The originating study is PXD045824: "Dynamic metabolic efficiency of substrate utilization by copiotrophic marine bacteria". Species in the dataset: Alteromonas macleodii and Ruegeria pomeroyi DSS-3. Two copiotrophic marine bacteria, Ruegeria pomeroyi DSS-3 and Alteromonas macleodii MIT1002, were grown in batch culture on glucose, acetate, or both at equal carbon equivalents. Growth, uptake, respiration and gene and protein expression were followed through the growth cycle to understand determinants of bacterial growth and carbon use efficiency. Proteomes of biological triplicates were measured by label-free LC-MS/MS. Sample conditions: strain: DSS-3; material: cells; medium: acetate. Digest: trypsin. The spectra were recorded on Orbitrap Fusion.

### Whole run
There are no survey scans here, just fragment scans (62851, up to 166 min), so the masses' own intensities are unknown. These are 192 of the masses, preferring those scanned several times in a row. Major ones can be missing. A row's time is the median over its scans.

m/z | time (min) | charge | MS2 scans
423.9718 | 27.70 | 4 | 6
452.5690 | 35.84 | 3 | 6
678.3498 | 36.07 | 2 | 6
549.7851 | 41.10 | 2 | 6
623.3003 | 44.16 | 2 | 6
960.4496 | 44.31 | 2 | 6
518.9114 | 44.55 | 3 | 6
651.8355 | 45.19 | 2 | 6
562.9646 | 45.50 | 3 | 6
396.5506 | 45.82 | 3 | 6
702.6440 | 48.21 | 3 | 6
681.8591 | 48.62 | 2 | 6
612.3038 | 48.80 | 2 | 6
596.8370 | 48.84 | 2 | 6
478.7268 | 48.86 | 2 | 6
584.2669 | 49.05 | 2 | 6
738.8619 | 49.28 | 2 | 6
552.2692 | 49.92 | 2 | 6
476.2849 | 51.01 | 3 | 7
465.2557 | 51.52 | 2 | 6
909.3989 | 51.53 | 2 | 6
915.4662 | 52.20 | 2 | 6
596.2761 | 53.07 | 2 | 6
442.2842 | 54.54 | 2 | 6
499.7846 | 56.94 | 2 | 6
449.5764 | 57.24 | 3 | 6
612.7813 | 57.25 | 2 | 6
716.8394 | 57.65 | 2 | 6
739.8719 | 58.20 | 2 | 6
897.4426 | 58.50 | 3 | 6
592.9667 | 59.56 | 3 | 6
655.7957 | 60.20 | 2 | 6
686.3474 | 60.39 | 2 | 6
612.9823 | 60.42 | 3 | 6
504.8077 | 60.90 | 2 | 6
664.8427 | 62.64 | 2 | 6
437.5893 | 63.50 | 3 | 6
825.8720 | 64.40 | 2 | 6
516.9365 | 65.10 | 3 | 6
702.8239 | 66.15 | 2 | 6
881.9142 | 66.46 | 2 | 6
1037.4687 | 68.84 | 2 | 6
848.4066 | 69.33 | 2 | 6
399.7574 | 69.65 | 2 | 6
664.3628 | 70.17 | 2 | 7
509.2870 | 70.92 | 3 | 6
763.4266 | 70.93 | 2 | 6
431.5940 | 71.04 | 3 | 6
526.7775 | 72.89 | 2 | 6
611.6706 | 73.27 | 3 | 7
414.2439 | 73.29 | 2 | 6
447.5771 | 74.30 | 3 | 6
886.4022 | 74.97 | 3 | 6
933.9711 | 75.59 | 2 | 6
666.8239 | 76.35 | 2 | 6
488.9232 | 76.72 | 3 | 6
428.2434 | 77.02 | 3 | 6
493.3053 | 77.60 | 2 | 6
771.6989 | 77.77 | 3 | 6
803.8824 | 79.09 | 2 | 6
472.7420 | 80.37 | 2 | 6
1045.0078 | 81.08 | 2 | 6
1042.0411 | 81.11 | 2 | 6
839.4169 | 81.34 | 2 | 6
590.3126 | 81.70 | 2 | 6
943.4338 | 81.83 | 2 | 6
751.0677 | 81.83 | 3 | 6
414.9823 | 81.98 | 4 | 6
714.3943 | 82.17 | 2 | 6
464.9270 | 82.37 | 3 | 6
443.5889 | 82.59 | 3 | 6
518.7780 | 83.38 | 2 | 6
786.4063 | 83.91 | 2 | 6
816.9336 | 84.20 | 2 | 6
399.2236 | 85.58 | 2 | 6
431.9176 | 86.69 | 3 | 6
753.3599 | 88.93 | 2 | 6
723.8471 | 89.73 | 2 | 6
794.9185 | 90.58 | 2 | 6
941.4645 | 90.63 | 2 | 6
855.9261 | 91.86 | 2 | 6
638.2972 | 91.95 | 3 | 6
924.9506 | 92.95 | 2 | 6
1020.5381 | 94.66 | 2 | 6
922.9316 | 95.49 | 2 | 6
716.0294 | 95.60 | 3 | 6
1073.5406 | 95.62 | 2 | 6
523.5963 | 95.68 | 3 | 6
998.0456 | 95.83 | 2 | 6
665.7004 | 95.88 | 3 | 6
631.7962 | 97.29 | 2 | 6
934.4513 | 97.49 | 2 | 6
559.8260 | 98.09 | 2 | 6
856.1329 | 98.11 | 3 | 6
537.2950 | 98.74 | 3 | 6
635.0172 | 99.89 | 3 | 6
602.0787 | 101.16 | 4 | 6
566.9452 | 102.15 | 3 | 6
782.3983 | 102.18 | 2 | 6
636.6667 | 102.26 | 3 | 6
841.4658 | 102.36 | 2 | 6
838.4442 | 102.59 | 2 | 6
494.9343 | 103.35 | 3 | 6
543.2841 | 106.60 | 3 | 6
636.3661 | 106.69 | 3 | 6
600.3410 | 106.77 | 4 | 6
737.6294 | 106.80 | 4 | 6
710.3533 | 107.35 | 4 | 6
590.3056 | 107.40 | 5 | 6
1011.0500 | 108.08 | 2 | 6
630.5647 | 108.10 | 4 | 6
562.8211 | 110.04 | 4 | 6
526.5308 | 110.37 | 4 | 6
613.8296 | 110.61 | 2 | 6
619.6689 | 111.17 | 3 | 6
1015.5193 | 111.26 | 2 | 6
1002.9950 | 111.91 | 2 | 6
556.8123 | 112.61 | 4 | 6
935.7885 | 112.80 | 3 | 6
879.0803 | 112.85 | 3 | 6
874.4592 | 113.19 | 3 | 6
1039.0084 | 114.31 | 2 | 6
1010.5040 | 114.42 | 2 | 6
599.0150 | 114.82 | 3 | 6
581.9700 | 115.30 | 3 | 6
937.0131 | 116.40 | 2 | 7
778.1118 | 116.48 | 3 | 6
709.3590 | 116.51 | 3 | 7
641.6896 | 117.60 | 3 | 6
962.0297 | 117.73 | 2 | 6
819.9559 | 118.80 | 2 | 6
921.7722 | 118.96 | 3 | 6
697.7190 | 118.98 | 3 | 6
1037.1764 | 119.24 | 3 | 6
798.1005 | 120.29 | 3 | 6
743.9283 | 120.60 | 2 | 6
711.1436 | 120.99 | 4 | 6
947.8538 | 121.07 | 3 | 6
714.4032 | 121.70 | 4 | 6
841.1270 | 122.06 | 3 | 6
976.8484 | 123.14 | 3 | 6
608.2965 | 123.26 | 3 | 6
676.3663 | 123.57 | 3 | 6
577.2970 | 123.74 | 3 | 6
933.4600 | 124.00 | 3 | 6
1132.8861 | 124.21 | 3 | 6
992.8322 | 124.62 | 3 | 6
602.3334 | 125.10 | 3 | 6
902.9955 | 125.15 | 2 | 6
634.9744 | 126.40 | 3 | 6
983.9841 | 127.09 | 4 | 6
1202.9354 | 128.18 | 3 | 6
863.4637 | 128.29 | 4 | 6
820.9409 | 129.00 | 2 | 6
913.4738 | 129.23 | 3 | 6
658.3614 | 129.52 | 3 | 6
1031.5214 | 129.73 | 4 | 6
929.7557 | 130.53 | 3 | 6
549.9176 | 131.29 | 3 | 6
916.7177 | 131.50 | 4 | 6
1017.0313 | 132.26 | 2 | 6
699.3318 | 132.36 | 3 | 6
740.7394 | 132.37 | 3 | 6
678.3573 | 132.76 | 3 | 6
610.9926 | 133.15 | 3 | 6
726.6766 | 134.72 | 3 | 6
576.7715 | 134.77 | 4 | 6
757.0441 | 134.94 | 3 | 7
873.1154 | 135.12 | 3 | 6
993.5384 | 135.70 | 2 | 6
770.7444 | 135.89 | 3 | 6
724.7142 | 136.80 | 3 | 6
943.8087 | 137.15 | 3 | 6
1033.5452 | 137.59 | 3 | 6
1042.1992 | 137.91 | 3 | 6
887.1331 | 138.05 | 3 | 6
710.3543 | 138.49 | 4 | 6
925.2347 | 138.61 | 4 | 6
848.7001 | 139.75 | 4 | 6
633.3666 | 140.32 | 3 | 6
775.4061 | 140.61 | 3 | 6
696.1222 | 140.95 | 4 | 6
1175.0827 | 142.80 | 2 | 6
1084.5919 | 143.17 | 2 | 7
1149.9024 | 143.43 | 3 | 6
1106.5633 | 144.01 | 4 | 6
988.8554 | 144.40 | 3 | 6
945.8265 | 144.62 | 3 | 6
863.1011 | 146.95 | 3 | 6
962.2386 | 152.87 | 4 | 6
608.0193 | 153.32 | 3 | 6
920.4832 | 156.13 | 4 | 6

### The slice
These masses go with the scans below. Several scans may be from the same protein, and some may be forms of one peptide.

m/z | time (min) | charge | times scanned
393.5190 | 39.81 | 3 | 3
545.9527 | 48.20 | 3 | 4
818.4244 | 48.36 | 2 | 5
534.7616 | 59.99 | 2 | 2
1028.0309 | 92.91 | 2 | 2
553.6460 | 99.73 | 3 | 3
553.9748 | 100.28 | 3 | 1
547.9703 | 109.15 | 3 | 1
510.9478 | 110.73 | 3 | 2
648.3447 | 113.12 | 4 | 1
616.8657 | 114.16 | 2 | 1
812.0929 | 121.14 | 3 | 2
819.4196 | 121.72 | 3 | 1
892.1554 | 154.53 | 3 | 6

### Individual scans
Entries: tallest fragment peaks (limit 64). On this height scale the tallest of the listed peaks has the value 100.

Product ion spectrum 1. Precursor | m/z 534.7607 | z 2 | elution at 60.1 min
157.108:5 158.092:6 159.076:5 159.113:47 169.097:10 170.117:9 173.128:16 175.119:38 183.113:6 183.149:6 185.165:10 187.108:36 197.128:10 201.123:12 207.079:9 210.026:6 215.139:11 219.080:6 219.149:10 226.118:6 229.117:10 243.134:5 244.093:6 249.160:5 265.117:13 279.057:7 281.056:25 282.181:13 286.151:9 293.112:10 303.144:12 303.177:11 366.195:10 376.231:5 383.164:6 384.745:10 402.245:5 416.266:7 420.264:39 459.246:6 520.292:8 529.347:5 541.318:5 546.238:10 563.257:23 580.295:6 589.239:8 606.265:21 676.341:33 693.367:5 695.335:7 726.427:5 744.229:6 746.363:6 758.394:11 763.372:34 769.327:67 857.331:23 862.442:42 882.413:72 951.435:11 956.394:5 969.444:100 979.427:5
Likeliest peptide: VSLYRQDMG [99%]
Labelled peaks: 969.444: y8; 882.413: y7; 769.327: y6; 159.113: a2; 862.442: b7; 187.108: b2; 563.257: YRQD internal; 606.265: y5; 173.128: SL-CO internal; 282.181: b3-H2O; 201.123: SL internal; 951.435: y8-H2O; 169.097: b2-H2O; 207.079: y2; 589.239: y5-NH3; 244.093: QD internal; 183.113: SL-H2O internal

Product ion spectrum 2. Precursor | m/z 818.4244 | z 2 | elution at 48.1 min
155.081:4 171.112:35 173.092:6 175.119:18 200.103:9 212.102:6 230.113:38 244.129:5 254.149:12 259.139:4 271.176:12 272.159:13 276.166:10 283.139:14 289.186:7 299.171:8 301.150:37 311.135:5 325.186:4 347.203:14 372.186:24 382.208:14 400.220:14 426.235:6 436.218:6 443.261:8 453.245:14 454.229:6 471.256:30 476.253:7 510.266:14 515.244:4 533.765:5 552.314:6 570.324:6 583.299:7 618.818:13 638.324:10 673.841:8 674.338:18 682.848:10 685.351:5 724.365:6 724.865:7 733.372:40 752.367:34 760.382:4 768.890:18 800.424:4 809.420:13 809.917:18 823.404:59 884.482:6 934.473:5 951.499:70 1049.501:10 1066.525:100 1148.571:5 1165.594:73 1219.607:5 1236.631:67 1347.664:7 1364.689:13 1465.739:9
Likeliest peptide: VATQAVDKANQYATR [99%]
Labelled peaks: 1066.525: y9; 1165.594: y10; 951.499: y8; 1236.631: y11; 823.404: y7; 733.372: y13 2+; 230.113: TQ internal; 301.150: ATQ internal; 171.112: b2; 752.367: y6; 471.256: b5; 372.186: ATQA internal; 175.119: y1; 809.917: prec-NH3 2+; 674.338: y12-NH3 2+; 768.890: y14 2+; 382.208: b4-H2O; 453.245: b5-H2O; 400.220: b4; 283.139: ATQ-H2O internal; 510.266: y4; 347.203: y3; 618.818: y11 2+; 809.420: prec-H2O 2+; 1364.689: y12; 272.159: b3; 254.149: b3-H2O; 276.166: y2; 638.324: y5; 1049.501: y9-NH3; 682.848: y12 2+; 1465.739: y13; 200.103: QA internal; 299.171: QAV internal; 673.841: y12-H2O 2+; 443.261: a5; 1347.664: y12-NH3; 724.865: y13-NH3 2+; 583.299: y10 2+; 476.253: y8 2+; 212.102: TQ-H2O internal; 173.092: AT internal; 724.365: y13-H2O 2+; 570.324: b6; 884.482: b9; 454.229: b5-NH3; 552.314: b6-H2O; 1219.607: y11-NH3; 685.351: b7; 1148.571: y10-NH3; 934.473: y8-NH3; 533.765: y9 2+; 244.129: DK internal; 259.139: y2-NH3; 155.081: AT-H2O internal; 760.382: y14-NH3 2+

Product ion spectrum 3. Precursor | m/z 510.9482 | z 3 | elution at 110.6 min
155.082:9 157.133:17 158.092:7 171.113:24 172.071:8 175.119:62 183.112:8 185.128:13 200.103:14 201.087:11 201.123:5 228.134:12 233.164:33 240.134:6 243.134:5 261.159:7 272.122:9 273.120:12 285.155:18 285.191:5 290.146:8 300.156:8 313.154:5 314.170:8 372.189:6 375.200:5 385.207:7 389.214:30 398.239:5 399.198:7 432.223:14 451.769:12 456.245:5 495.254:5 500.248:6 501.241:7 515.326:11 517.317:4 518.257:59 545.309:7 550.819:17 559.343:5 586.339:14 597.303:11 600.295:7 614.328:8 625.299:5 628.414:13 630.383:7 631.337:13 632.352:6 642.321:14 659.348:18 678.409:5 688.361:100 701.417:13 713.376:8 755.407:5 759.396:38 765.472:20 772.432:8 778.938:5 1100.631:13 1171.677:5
Likeliest peptide: FINGLNLAGIEVDR [99%]
Labelled peaks: 688.361: y6; 175.119: y1; 518.257: y4; 759.396: y7; 233.164: a2; 389.214: y3; 659.348: b6; 285.155: ING internal; 157.133: LA-CO internal; 432.223: b4; 642.321: b6-NH3; 185.128: LA internal; 631.337: y5; 273.120: y2-NH3; 772.432: b7; 172.071: NG internal; 290.146: y2; 300.156: GIE internal; 158.092: y1-NH3; 399.198: NGLN internal; 261.159: b2; 545.309: b5; 500.248: y4-H2O; 372.189: y3-NH3; 375.200: b3; 243.134: IE internal; 755.407: b7-NH3; 398.239: INGL internal
Another precursor seems to contribute: GLGAALAEALAPTHHIVAVAR (4+), giving 171.113: b2; 228.134: b3; 515.326: y5; 628.414: y6; 765.472: y7; 1100.631: y10

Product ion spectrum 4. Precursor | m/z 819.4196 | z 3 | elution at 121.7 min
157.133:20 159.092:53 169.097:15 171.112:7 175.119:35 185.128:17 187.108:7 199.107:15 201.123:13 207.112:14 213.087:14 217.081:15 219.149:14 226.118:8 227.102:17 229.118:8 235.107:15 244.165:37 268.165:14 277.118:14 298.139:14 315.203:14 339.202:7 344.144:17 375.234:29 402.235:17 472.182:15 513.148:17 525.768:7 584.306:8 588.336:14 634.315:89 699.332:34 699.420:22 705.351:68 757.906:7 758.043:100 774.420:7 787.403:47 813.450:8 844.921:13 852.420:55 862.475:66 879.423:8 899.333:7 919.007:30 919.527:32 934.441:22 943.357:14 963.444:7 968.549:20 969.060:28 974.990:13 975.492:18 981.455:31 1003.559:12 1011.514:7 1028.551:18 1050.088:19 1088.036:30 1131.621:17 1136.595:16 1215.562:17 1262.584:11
Likeliest peptide: AIPPEFLDPTLPDGSANPLSQVR, carrying a sodium ion in place of a proton (+21.982 Da) at an undetermined site [40%]
Labelled peaks: 758.043: y21 3+; 787.403: y15 2+; 175.119: y1; 1088.036: y20 2+; 699.420: y6; 157.133: a2; 975.492: y18 2+ isotope; 1028.551: y10; 185.128: b2; 844.921: y16 2+; 974.990: y18 2+; 813.450: y7; 1011.514: y10-NH3

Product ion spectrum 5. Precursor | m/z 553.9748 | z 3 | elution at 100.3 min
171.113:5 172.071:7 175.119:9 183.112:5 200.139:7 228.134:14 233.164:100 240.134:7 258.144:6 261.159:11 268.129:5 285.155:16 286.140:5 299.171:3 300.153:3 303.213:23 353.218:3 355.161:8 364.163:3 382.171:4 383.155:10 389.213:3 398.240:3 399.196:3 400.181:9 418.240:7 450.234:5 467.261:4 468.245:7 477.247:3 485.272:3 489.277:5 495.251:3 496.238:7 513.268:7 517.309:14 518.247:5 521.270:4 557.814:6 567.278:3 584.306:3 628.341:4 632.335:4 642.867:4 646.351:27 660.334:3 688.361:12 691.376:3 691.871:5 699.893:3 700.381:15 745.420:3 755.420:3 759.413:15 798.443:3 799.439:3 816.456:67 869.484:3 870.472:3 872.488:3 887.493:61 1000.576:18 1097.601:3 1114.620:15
Likeliest peptide: FIN[+0.9840]GLNLAGIEVDRK [99%]
Labelled peaks: 233.164: a2; 816.456: y7; 887.493: y8; 646.351: y5; 303.213: y2; 1000.576: y9; 285.155: GLN internal; 1114.620: y10; 700.381: y13 2+; 517.309: y4; 228.134: LN internal; 261.159: b2; 400.181: N[+0.9840]GLN internal; 200.139: LN-CO internal; 418.240: y3; 557.814: y10 2+; 171.113: GL internal; 286.140: IN[+0.9840]G internal; 691.871: y13-NH3 2+; 642.867: y12 2+; 628.341: y5-H2O; 632.335: a6; 660.334: b6; 398.240: GLNL internal; 691.376: y13-H2O 2+; 870.472: y8-NH3; 1097.601: y10-NH3; 799.439: y7-H2O isotope; 798.443: y7-H2O; 869.484: y8-H2O; 299.171: NLA internal; 300.153: GIE internal

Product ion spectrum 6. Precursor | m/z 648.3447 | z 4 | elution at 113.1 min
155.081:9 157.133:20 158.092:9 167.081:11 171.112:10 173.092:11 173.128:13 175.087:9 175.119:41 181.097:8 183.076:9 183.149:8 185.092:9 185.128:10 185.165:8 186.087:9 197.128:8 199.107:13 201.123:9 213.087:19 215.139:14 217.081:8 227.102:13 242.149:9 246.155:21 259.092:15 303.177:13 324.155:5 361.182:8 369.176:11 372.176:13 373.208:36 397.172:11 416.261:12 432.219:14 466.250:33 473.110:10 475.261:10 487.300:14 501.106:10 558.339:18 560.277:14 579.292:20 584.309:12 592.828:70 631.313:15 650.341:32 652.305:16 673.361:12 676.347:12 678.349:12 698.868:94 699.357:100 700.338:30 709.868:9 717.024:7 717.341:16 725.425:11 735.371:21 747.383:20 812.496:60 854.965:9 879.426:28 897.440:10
Likeliest peptide: AIPPEFLDPTLPDGSANPLSQVRR [90%]
Labelled peaks: 698.868: y13 2+; 592.828: y11 2+; 175.119: y1; 466.250: y13 3+; 650.341: y12 2+; 157.133: a2; 584.309: y11-NH3 2+; 185.128: b2; 158.092: y1-NH3; 324.155: PPE internal

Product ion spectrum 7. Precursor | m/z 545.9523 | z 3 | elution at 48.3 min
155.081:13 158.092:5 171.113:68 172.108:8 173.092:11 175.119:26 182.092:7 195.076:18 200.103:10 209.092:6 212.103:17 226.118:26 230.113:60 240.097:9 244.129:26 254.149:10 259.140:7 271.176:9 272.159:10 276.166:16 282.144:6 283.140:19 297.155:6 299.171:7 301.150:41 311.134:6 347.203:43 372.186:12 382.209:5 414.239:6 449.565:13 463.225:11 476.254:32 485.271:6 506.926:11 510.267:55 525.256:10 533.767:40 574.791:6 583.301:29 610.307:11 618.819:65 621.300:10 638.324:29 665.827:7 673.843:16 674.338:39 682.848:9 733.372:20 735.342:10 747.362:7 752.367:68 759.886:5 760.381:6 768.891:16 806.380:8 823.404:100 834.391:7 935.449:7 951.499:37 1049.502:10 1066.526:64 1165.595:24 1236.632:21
The same neutral mass as scan 2, at another charge and at about the same time. Shared peaks include scan 2's y9 2+, y10, y10 2+, y11, y11 2+, y12 2+, y13 2+ and y14 2+.
Likeliest peptide: VATQAVDKANQYATR [99%]
Labelled peaks: 823.404: y7; 171.113: b2; 752.367: y6; 618.819: y11 2+; 1066.526: y9; 230.113: TQ internal; 510.267: y4; 347.203: y3; 301.150: ATQ internal; 533.767: y9 2+; 674.338: y12-NH3 2+; 951.499: y8; 476.254: y8 2+; 638.324: y5; 583.301: y10 2+; 244.129: DK internal; 175.119: y1; 1165.595: y10; 1236.632: y11; 733.372: y13 2+; 283.140: ATQ-H2O internal; 212.103: TQ-H2O internal; 276.166: y2; 768.891: y14 2+; 673.843: y12-H2O 2+; 155.081: AT-H2O internal; 372.186: ATQA internal; 173.092: AT internal; 610.307: y11-NH3 2+; 254.149: b3-H2O; 1049.502: y9-NH3; 525.256: y9-NH3 2+; 200.103: QA internal; 735.342: y6-NH3; 621.300: y5-NH3; 272.159: b3; 682.848: y12 2+; 806.380: y7-NH3; 172.108: QA-CO internal; 259.140: y2-NH3; 299.171: QAV internal; 574.791: y10-NH3 2+; 760.381: y14-NH3 2+; 382.209: b4-H2O; 759.886: y14-H2O 2+; 158.092: y1-NH3

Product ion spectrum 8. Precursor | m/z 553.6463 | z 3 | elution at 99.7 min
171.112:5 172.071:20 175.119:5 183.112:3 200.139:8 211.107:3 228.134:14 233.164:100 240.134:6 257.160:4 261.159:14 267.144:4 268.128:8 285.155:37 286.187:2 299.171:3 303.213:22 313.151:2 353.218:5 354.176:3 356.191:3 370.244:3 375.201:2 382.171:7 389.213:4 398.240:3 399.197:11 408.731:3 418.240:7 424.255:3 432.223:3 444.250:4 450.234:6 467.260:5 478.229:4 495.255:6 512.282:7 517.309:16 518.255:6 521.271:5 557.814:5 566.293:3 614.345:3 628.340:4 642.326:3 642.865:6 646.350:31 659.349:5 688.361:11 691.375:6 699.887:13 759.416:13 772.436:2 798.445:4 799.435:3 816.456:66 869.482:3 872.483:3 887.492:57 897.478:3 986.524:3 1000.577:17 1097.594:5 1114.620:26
Relative to scan 5, this peptide measures about 0.99 Da lighter. Shared peaks include scan 5's y4, y5, y7, y8, y9, y10, y10 2+ and y12 2+. Moved by the same mass, divided by the ion's charge: that scan's b6 to 659.349, y13 2+ to 699.887.
Likeliest peptide: FINGLNLAGIEVDRK [99%]
Labelled peaks: 233.164: a2; 816.456: y7; 887.492: y8; 285.155: ING internal; 646.350: y5; 1114.620: y10; 303.213: y2; 172.071: NG internal; 1000.577: y9; 517.309: y4; 261.159: b2; 228.134: IN internal; 699.887: y13 2+; 399.197: NGLN internal; 200.139: IN-CO internal; 418.240: y3; 642.865: y12 2+; 691.375: y13-NH3 2+; 171.112: GL internal; 557.814: y10 2+; 659.349: b6; 1097.594: y10-NH3; 798.445: y7-H2O; 628.340: y5-H2O; 444.250: y8 2+; 432.223: b4; 799.435: y7-NH3; 299.171: NLA internal; 869.482: y8-H2O; 642.326: b6-NH3; 398.240: INGL internal; 408.731: y7 2+; 356.191: NLAG internal; 286.187: y2-NH3; 375.201: b3; 772.436: b7

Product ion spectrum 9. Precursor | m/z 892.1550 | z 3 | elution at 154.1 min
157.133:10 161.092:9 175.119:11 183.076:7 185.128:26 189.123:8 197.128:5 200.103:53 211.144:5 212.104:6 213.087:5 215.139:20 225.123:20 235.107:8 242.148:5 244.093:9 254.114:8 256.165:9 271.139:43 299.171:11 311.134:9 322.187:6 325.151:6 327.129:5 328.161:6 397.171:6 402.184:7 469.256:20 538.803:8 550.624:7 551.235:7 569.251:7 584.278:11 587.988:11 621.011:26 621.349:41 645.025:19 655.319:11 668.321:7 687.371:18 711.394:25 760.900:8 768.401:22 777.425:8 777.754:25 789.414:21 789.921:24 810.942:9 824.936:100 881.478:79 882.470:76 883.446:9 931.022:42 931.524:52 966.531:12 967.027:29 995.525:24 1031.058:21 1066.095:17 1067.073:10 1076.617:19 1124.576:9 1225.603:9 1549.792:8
Likeliest peptide: KVLADLAVHEPEAFGAIVAQAQAALAA [90%]
Labelled peaks: 824.936: b16 2+; 881.478: b17 2+; 931.524: b18 2+ isotope; 271.139: AQA internal; 931.022: b18 2+; 789.921: b15 2+ isotope; 789.414: b15 2+; 1076.617: b10; 687.371: b13 2+; 1066.095: b21 2+; 966.531: b19 2+; 299.171: VAQ internal; 256.165: y3-H2O; 161.092: y2; 760.900: b14 2+; 538.803: b10 2+; 328.161: QAQ internal; 242.148: GAI internal; 211.144: b2-NH3
Another precursor seems to contribute: ELDGATVC[+57.0215]IQTGTTTELNLADFFR (3+), giving 175.119: y1; 322.187: y2; 469.256: y3; 584.278: y4; 655.319: y5; 768.401: y6; 995.525: y8; 1124.576: y9

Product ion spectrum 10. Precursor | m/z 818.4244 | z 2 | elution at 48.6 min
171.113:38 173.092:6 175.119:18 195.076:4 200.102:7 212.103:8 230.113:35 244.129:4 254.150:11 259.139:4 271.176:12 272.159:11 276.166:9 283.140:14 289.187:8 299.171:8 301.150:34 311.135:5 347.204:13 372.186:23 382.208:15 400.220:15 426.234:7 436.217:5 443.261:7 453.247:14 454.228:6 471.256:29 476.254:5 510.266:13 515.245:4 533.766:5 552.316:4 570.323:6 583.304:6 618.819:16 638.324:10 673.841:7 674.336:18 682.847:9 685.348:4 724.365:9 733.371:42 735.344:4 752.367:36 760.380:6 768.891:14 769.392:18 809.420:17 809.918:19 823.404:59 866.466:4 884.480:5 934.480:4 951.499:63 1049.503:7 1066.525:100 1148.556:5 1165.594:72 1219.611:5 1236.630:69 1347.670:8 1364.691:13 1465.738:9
Same precursor as scan 2. Recurring here: scan 2's y10 2+, y11, y11 2+, y12, y12 2+, y13, y13 2+ and y14 2+.
Likeliest peptide: VATQAVDKANQYATR [99%]
Labelled peaks: 1066.525: y9; 1165.594: y10; 1236.630: y11; 951.499: y8; 823.404: y7; 733.371: y13 2+; 171.113: b2; 752.367: y6; 230.113: TQ internal; 301.150: ATQ internal; 471.256: b5; 372.186: ATQA internal; 809.918: prec-NH3 2+; 674.336: y12-NH3 2+; 769.392: y14 2+ isotope; 175.119: y1; 809.420: prec-H2O 2+; 618.819: y11 2+; 400.220: b4; 382.208: b4-H2O; 453.247: b5-H2O; 768.891: y14 2+; 283.140: ATQ-H2O internal; 510.266: y4; 347.204: y3; 1364.691: y12; 272.159: b3; 254.150: b3-H2O; 638.324: y5; 1465.738: y13; 276.166: y2; 724.365: y13-H2O 2+; 682.847: y12 2+; 212.103: TQ-H2O internal; 1347.670: y12-NH3; 299.171: QAV internal; 673.841: y12-H2O 2+; 443.261: a5; 200.102: QA internal; 1049.503: y9-NH3; 583.304: y10 2+; 173.092: AT internal; 454.228: b5-NH3; 760.380: y14-NH3 2+; 570.323: b6; 1219.611: y11-NH3; 533.766: y9 2+; 884.480: b9; 476.254: y8 2+; 552.316: b6-H2O; 866.466: b9-H2O; 685.348: b7; 244.129: DK internal; 259.139: y2-NH3; 735.344: y6-NH3; 934.480: y8-NH3

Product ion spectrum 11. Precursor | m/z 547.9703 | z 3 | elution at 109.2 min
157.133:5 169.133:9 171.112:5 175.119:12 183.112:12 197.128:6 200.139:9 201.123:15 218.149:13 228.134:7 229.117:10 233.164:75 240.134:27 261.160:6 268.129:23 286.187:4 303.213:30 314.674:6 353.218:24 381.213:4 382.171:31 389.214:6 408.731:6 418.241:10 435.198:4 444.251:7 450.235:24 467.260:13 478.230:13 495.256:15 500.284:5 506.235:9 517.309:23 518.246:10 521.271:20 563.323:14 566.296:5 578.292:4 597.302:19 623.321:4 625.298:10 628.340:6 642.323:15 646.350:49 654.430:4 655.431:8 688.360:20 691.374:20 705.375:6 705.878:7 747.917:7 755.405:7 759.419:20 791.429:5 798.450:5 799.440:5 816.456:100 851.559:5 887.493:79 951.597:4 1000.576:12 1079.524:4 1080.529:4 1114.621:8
Against scan 8, the neutral mass is about 17.03 Da lighter. Recurring here: scan 8's y4, y5, y7, y7 2+, y8, y8 2+, y9 and y10. Moved by the same mass, divided by the ion's charge: scan 8's b6 to 642.323, b7 to 755.405, y13 2+ to 691.374.
Likeliest peptide: FIN[-17.0265]GLNLAGIEVDRK [65%] / FINGLN[-17.0265]LAGIEVDRK [5%]
The doubt is over which residue is modified.
Labelled peaks for the leading candidate: 816.456: y7; 887.493: y8; 233.164: a2; 646.350: y5; 382.171: N[-17.0265]GLN internal; 303.213: y2; 517.309: y4; 268.129: IN[-17.0265]G internal; 691.374: y13 2+; 642.323: b6; 201.123: EV-CO internal; 1000.576: y9; 229.117: EV internal; 625.298: b6-NH3; 418.241: y3; 200.139: LN-CO internal; 1114.621: y10; 228.134: LN internal; 747.917: y14 2+; 444.251: y8 2+; 755.405: b7; 628.340: y5-H2O; 408.731: y7 2+; 261.160: b2; 314.674: y5-H2O 2+; 500.284: y4-NH3; 171.112: GL internal; 798.450: y7-H2O; 286.187: y2-NH3; 381.213: IN[-17.0265]GL internal

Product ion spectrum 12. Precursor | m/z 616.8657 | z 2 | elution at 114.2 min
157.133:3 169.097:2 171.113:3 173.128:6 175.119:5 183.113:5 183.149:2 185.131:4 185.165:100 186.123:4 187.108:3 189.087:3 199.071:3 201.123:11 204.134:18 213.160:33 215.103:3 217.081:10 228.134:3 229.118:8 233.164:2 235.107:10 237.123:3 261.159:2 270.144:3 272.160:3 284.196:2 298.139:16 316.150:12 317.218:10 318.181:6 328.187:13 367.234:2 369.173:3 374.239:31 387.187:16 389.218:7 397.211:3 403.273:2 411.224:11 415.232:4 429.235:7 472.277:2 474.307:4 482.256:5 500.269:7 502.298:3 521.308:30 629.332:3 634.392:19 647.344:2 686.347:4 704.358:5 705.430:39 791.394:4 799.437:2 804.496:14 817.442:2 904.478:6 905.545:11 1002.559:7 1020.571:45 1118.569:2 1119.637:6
Likeliest peptide: LVDTVALFGLGK [99%]
Labelled peaks: 185.165: a2; 1020.571: y10; 705.430: y7; 213.160: b2; 374.239: y4; 521.308: y5; 634.392: y6; 204.134: y2; 387.187: DTVA internal; 298.139: VDT-H2O internal; 804.496: y8; 328.187: b3; 316.150: VDT internal; 905.545: y9; 201.123: TV internal; 411.224: b4-H2O; 317.218: y3; 217.081: DT internal; 429.235: b4; 389.218: ALFG internal; 1002.559: y10-H2O; 318.181: LFG internal; 1119.637: y11; 173.128: TV-CO internal; 183.113: TV-H2O internal; 186.123: y2-H2O; 272.160: TVA internal; 215.103: VD internal; 199.071: DT-H2O internal; 187.108: y2-NH3; 171.113: VA internal; 228.134: GLG internal; 189.087: DT-CO internal; 284.196: VAL internal; 261.159: LF internal; 233.164: LF-CO internal

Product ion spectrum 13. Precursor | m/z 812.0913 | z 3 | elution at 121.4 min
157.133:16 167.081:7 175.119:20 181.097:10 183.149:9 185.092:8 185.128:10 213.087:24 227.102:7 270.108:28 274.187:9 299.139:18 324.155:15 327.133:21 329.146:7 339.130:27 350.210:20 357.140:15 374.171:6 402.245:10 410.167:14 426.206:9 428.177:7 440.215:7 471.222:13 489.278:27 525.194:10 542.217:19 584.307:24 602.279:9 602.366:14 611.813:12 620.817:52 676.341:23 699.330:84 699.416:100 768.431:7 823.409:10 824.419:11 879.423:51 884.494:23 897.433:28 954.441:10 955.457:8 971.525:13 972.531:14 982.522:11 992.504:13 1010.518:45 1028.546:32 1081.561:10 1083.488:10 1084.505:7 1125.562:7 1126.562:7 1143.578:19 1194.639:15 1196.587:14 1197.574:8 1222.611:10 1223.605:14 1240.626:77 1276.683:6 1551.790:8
Against scan 6, this peptide measures about 156.10 Da lighter. Recurring here: scan 6's b2 and y1. Shifted by that mass, divided by the ion's charge: that scan's y13 2+ to 620.817 (y12 2+ here).
Likeliest peptide: AIPPEFLDPTLPDGSANPLSQVR [99%]
Labelled peaks: 699.416: y6; 699.330: PPEFLD internal; 1240.626: y12; 620.817: y12 2+; 1028.546: y10; 270.108: PDG internal; 489.278: y4; 584.307: PPEFL internal; 213.087: DP internal; 884.494: y8; 175.119: y1; 350.210: y6 2+; 542.217: PDGSAN internal; 1143.578: y11; 157.133: a2; 1194.639: b11; 357.140: PDGS internal; 324.155: PPE internal; 1223.605: y12-NH3; 972.531: y9 isotope; 602.366: y5; 471.222: PPEF internal; 971.525: y9; 611.813: y12-H2O 2+; 1081.561: b10; 1222.611: y12-H2O; 402.245: y3; 185.128: b2; 274.187: y2; 602.279: PEFLD internal; 185.092: DP-CO internal; 768.431: b7; 428.177: PDGSA internal; 227.102: PE internal; 1125.562: y21 2+; 374.171: PEF internal

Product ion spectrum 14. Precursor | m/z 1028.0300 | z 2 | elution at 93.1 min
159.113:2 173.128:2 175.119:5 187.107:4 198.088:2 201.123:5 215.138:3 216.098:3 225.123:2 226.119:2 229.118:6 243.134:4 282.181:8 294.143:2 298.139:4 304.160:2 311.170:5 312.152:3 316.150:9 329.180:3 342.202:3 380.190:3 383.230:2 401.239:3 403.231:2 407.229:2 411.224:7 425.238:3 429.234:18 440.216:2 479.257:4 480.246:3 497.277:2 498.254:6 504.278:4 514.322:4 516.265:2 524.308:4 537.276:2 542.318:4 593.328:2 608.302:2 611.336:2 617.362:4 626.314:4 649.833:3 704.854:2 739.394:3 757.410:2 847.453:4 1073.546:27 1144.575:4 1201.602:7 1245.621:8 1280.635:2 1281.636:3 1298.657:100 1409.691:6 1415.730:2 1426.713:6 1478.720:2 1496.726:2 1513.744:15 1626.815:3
Likeliest peptide: LSVELSQPGAPETEITVER [99%]
Labelled peaks: 1298.657: y12; 1073.546: y9; 429.234: b4; 1513.744: y14; 316.150: SVE internal; 282.181: b3-H2O; 411.224: b4-H2O; 1201.602: y11; 1409.691: y13-NH3; 229.118: VE internal; 1426.713: y13; 201.123: b2; 311.170: LSQ-H2O internal; 175.119: y1; 187.107: SV internal; 617.362: y5; 243.134: EL internal; 1144.575: y10; 298.139: APE internal; 504.278: y4; 847.453: y7; 514.322: a5; 542.318: b5; 524.308: b5-H2O; 401.239: a4; 1626.815: y15; 739.394: b7-H2O; 342.202: VEL internal; 216.098: SQ internal; 329.180: LSQ internal; 649.833: y12 2+; 1281.636: y12-NH3; 215.138: IT internal; 1280.635: y12-H2O; 304.160: y2; 611.336: b6-H2O; 159.113: SV-CO internal; 704.854: y13-H2O 2+; 757.410: b7; 226.119: QP internal; 1496.726: y14-NH3; 173.128: a2; 403.231: y3; 198.088: SQ-H2O internal; 537.276: y9 2+; 225.123: EL-H2O internal

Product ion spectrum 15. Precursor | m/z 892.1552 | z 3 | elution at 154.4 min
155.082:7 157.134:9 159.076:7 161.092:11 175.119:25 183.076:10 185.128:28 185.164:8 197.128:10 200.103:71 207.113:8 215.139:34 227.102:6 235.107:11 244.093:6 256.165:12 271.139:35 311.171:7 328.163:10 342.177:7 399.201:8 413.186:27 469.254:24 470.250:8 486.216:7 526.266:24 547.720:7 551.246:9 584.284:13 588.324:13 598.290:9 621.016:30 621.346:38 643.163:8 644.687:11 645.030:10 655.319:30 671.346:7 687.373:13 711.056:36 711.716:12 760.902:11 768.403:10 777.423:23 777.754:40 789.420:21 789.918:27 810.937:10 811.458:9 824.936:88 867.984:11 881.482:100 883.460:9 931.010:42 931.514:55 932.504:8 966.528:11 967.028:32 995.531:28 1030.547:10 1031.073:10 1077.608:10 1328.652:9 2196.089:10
The same precursor as scan 9 and at about the same time. Shared peaks include that scan's b13 2+, b14 2+, b15 2+, b16 2+, b17 2+, b18 2+, b19 2+ and y2.
Likeliest peptide: KVLADLAVHEPEAFGAIVAQAQAALAA [90%]
Labelled peaks: 881.482: b17 2+; 824.936: b16 2+; 931.514: b18 2+ isotope; 931.010: b18 2+; 271.139: AQA internal; 789.918: b15 2+ isotope; 789.420: b15 2+; 687.373: b13 2+; 256.165: y3-H2O; 760.902: b14 2+; 966.528: b19 2+; 161.092: y2; 328.163: QAQ internal; 1030.547: b20 2+; 342.177: AQAA internal
Another precursor seems to contribute: ELDGATVC[+57.0215]IQTGTTTELNLADFFR (3+), giving 175.119: y1; 469.254: y3; 486.216: b5; 584.284: y4; 655.319: y5; 768.403: y6; 995.531: y8

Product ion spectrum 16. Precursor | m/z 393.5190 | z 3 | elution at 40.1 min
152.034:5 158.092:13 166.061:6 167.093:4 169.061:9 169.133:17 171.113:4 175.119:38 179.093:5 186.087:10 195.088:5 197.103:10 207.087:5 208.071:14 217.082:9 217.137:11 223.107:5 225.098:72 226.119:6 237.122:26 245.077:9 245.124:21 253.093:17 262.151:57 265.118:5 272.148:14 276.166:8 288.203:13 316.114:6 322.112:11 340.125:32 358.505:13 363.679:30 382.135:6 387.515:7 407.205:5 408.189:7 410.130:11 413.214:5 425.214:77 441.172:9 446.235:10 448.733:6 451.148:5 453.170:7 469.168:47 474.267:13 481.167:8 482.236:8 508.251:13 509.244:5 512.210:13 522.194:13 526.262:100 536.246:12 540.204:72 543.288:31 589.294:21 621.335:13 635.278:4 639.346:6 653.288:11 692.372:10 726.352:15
Likeliest peptide: SHDEALTYSR [99%]
Labelled peaks: 526.262: y4; 425.214: y3; 540.204: b5; 225.098: b2; 262.151: y2; 469.168: b4; 175.119: y1; 340.125: b3; 237.122: TY-CO internal; 245.124: y2-NH3; 253.093: HD internal; 158.092: y1-NH3; 522.194: b5-H2O; 621.335: y5-H2O; 508.251: y4-H2O; 512.210: a5; 653.288: b6; 322.112: b3-H2O; 197.103: a2; 692.372: y6-H2O; 245.077: DE internal; 441.172: a4; 217.082: DE-CO internal; 387.515: prec-H2O 3+; 408.189: y3-NH3; 453.170: HDEA internal; 382.135: HDE internal; 639.346: y5; 316.114: DEA internal; 407.205: y3-H2O; 265.118: TY internal; 207.087: b2-H2O; 635.278: b6-H2O

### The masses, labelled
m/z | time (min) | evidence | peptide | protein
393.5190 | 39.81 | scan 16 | SHDEALTYSR | rplT
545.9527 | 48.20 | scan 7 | VATQAVDKANQYATR | rplT
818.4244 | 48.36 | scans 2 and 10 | VATQAVDKANQYATR | rplT
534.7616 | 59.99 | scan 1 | VSLYRQDMG | Tyrosinase domain protein (Q5LTK9)
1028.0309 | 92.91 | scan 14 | LSVELSQPGAPETEITVER | Tyrosinase domain protein (Q5LTK9)
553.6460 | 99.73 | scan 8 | FINGLNLAGIEVDRK | rplT
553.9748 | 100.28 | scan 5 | FIN[+0.9840]GLNLAGIEVDRK | rplT
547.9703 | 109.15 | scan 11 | FIN[-17.0265]GLNLAGIEVDRK (uncertain) | rplT, if the peptide is right
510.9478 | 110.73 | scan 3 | FINGLNLAGIEVDR | rplT
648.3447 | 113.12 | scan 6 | AIPPEFLDPTLPDGSANPLSQVRR | Tyrosinase domain protein (Q5LTK9)
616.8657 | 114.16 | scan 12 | LVDTVALFGLGK | Tyrosinase domain protein (Q5LTK9)
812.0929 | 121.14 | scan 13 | AIPPEFLDPTLPDGSANPLSQVR | Tyrosinase domain protein (Q5LTK9)
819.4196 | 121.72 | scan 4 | AIPPEFLDPTLPDGSANPLSQVR plus a sodium ion in place of a proton (+21.982 Da), site not determined (only a guess) | Tyrosinase domain protein (Q5LTK9), if the peptide is right
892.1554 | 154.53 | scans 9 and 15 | KVLADLAVHEPEAFGAIVAQAQAALAA | rplT

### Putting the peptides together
- Scans 1, 6, 12, 13 and 14: 5 peptides of Tyrosinase domain protein (SPO1405, Q5LTK9). These scans cover residues 132-155, 412-423 and 460-487 of its 487 residues. Scan 4 may belong here too.
- Scans 2, 3, 5, 7, 8, 9, 10, 15 and 16: 5 peptides of Large ribosomal subunit protein bL20 (rplT, Q5LMG5). These scans cover residues 34-48 and 71-121 of its 121 residues. Scan 11 may belong here too.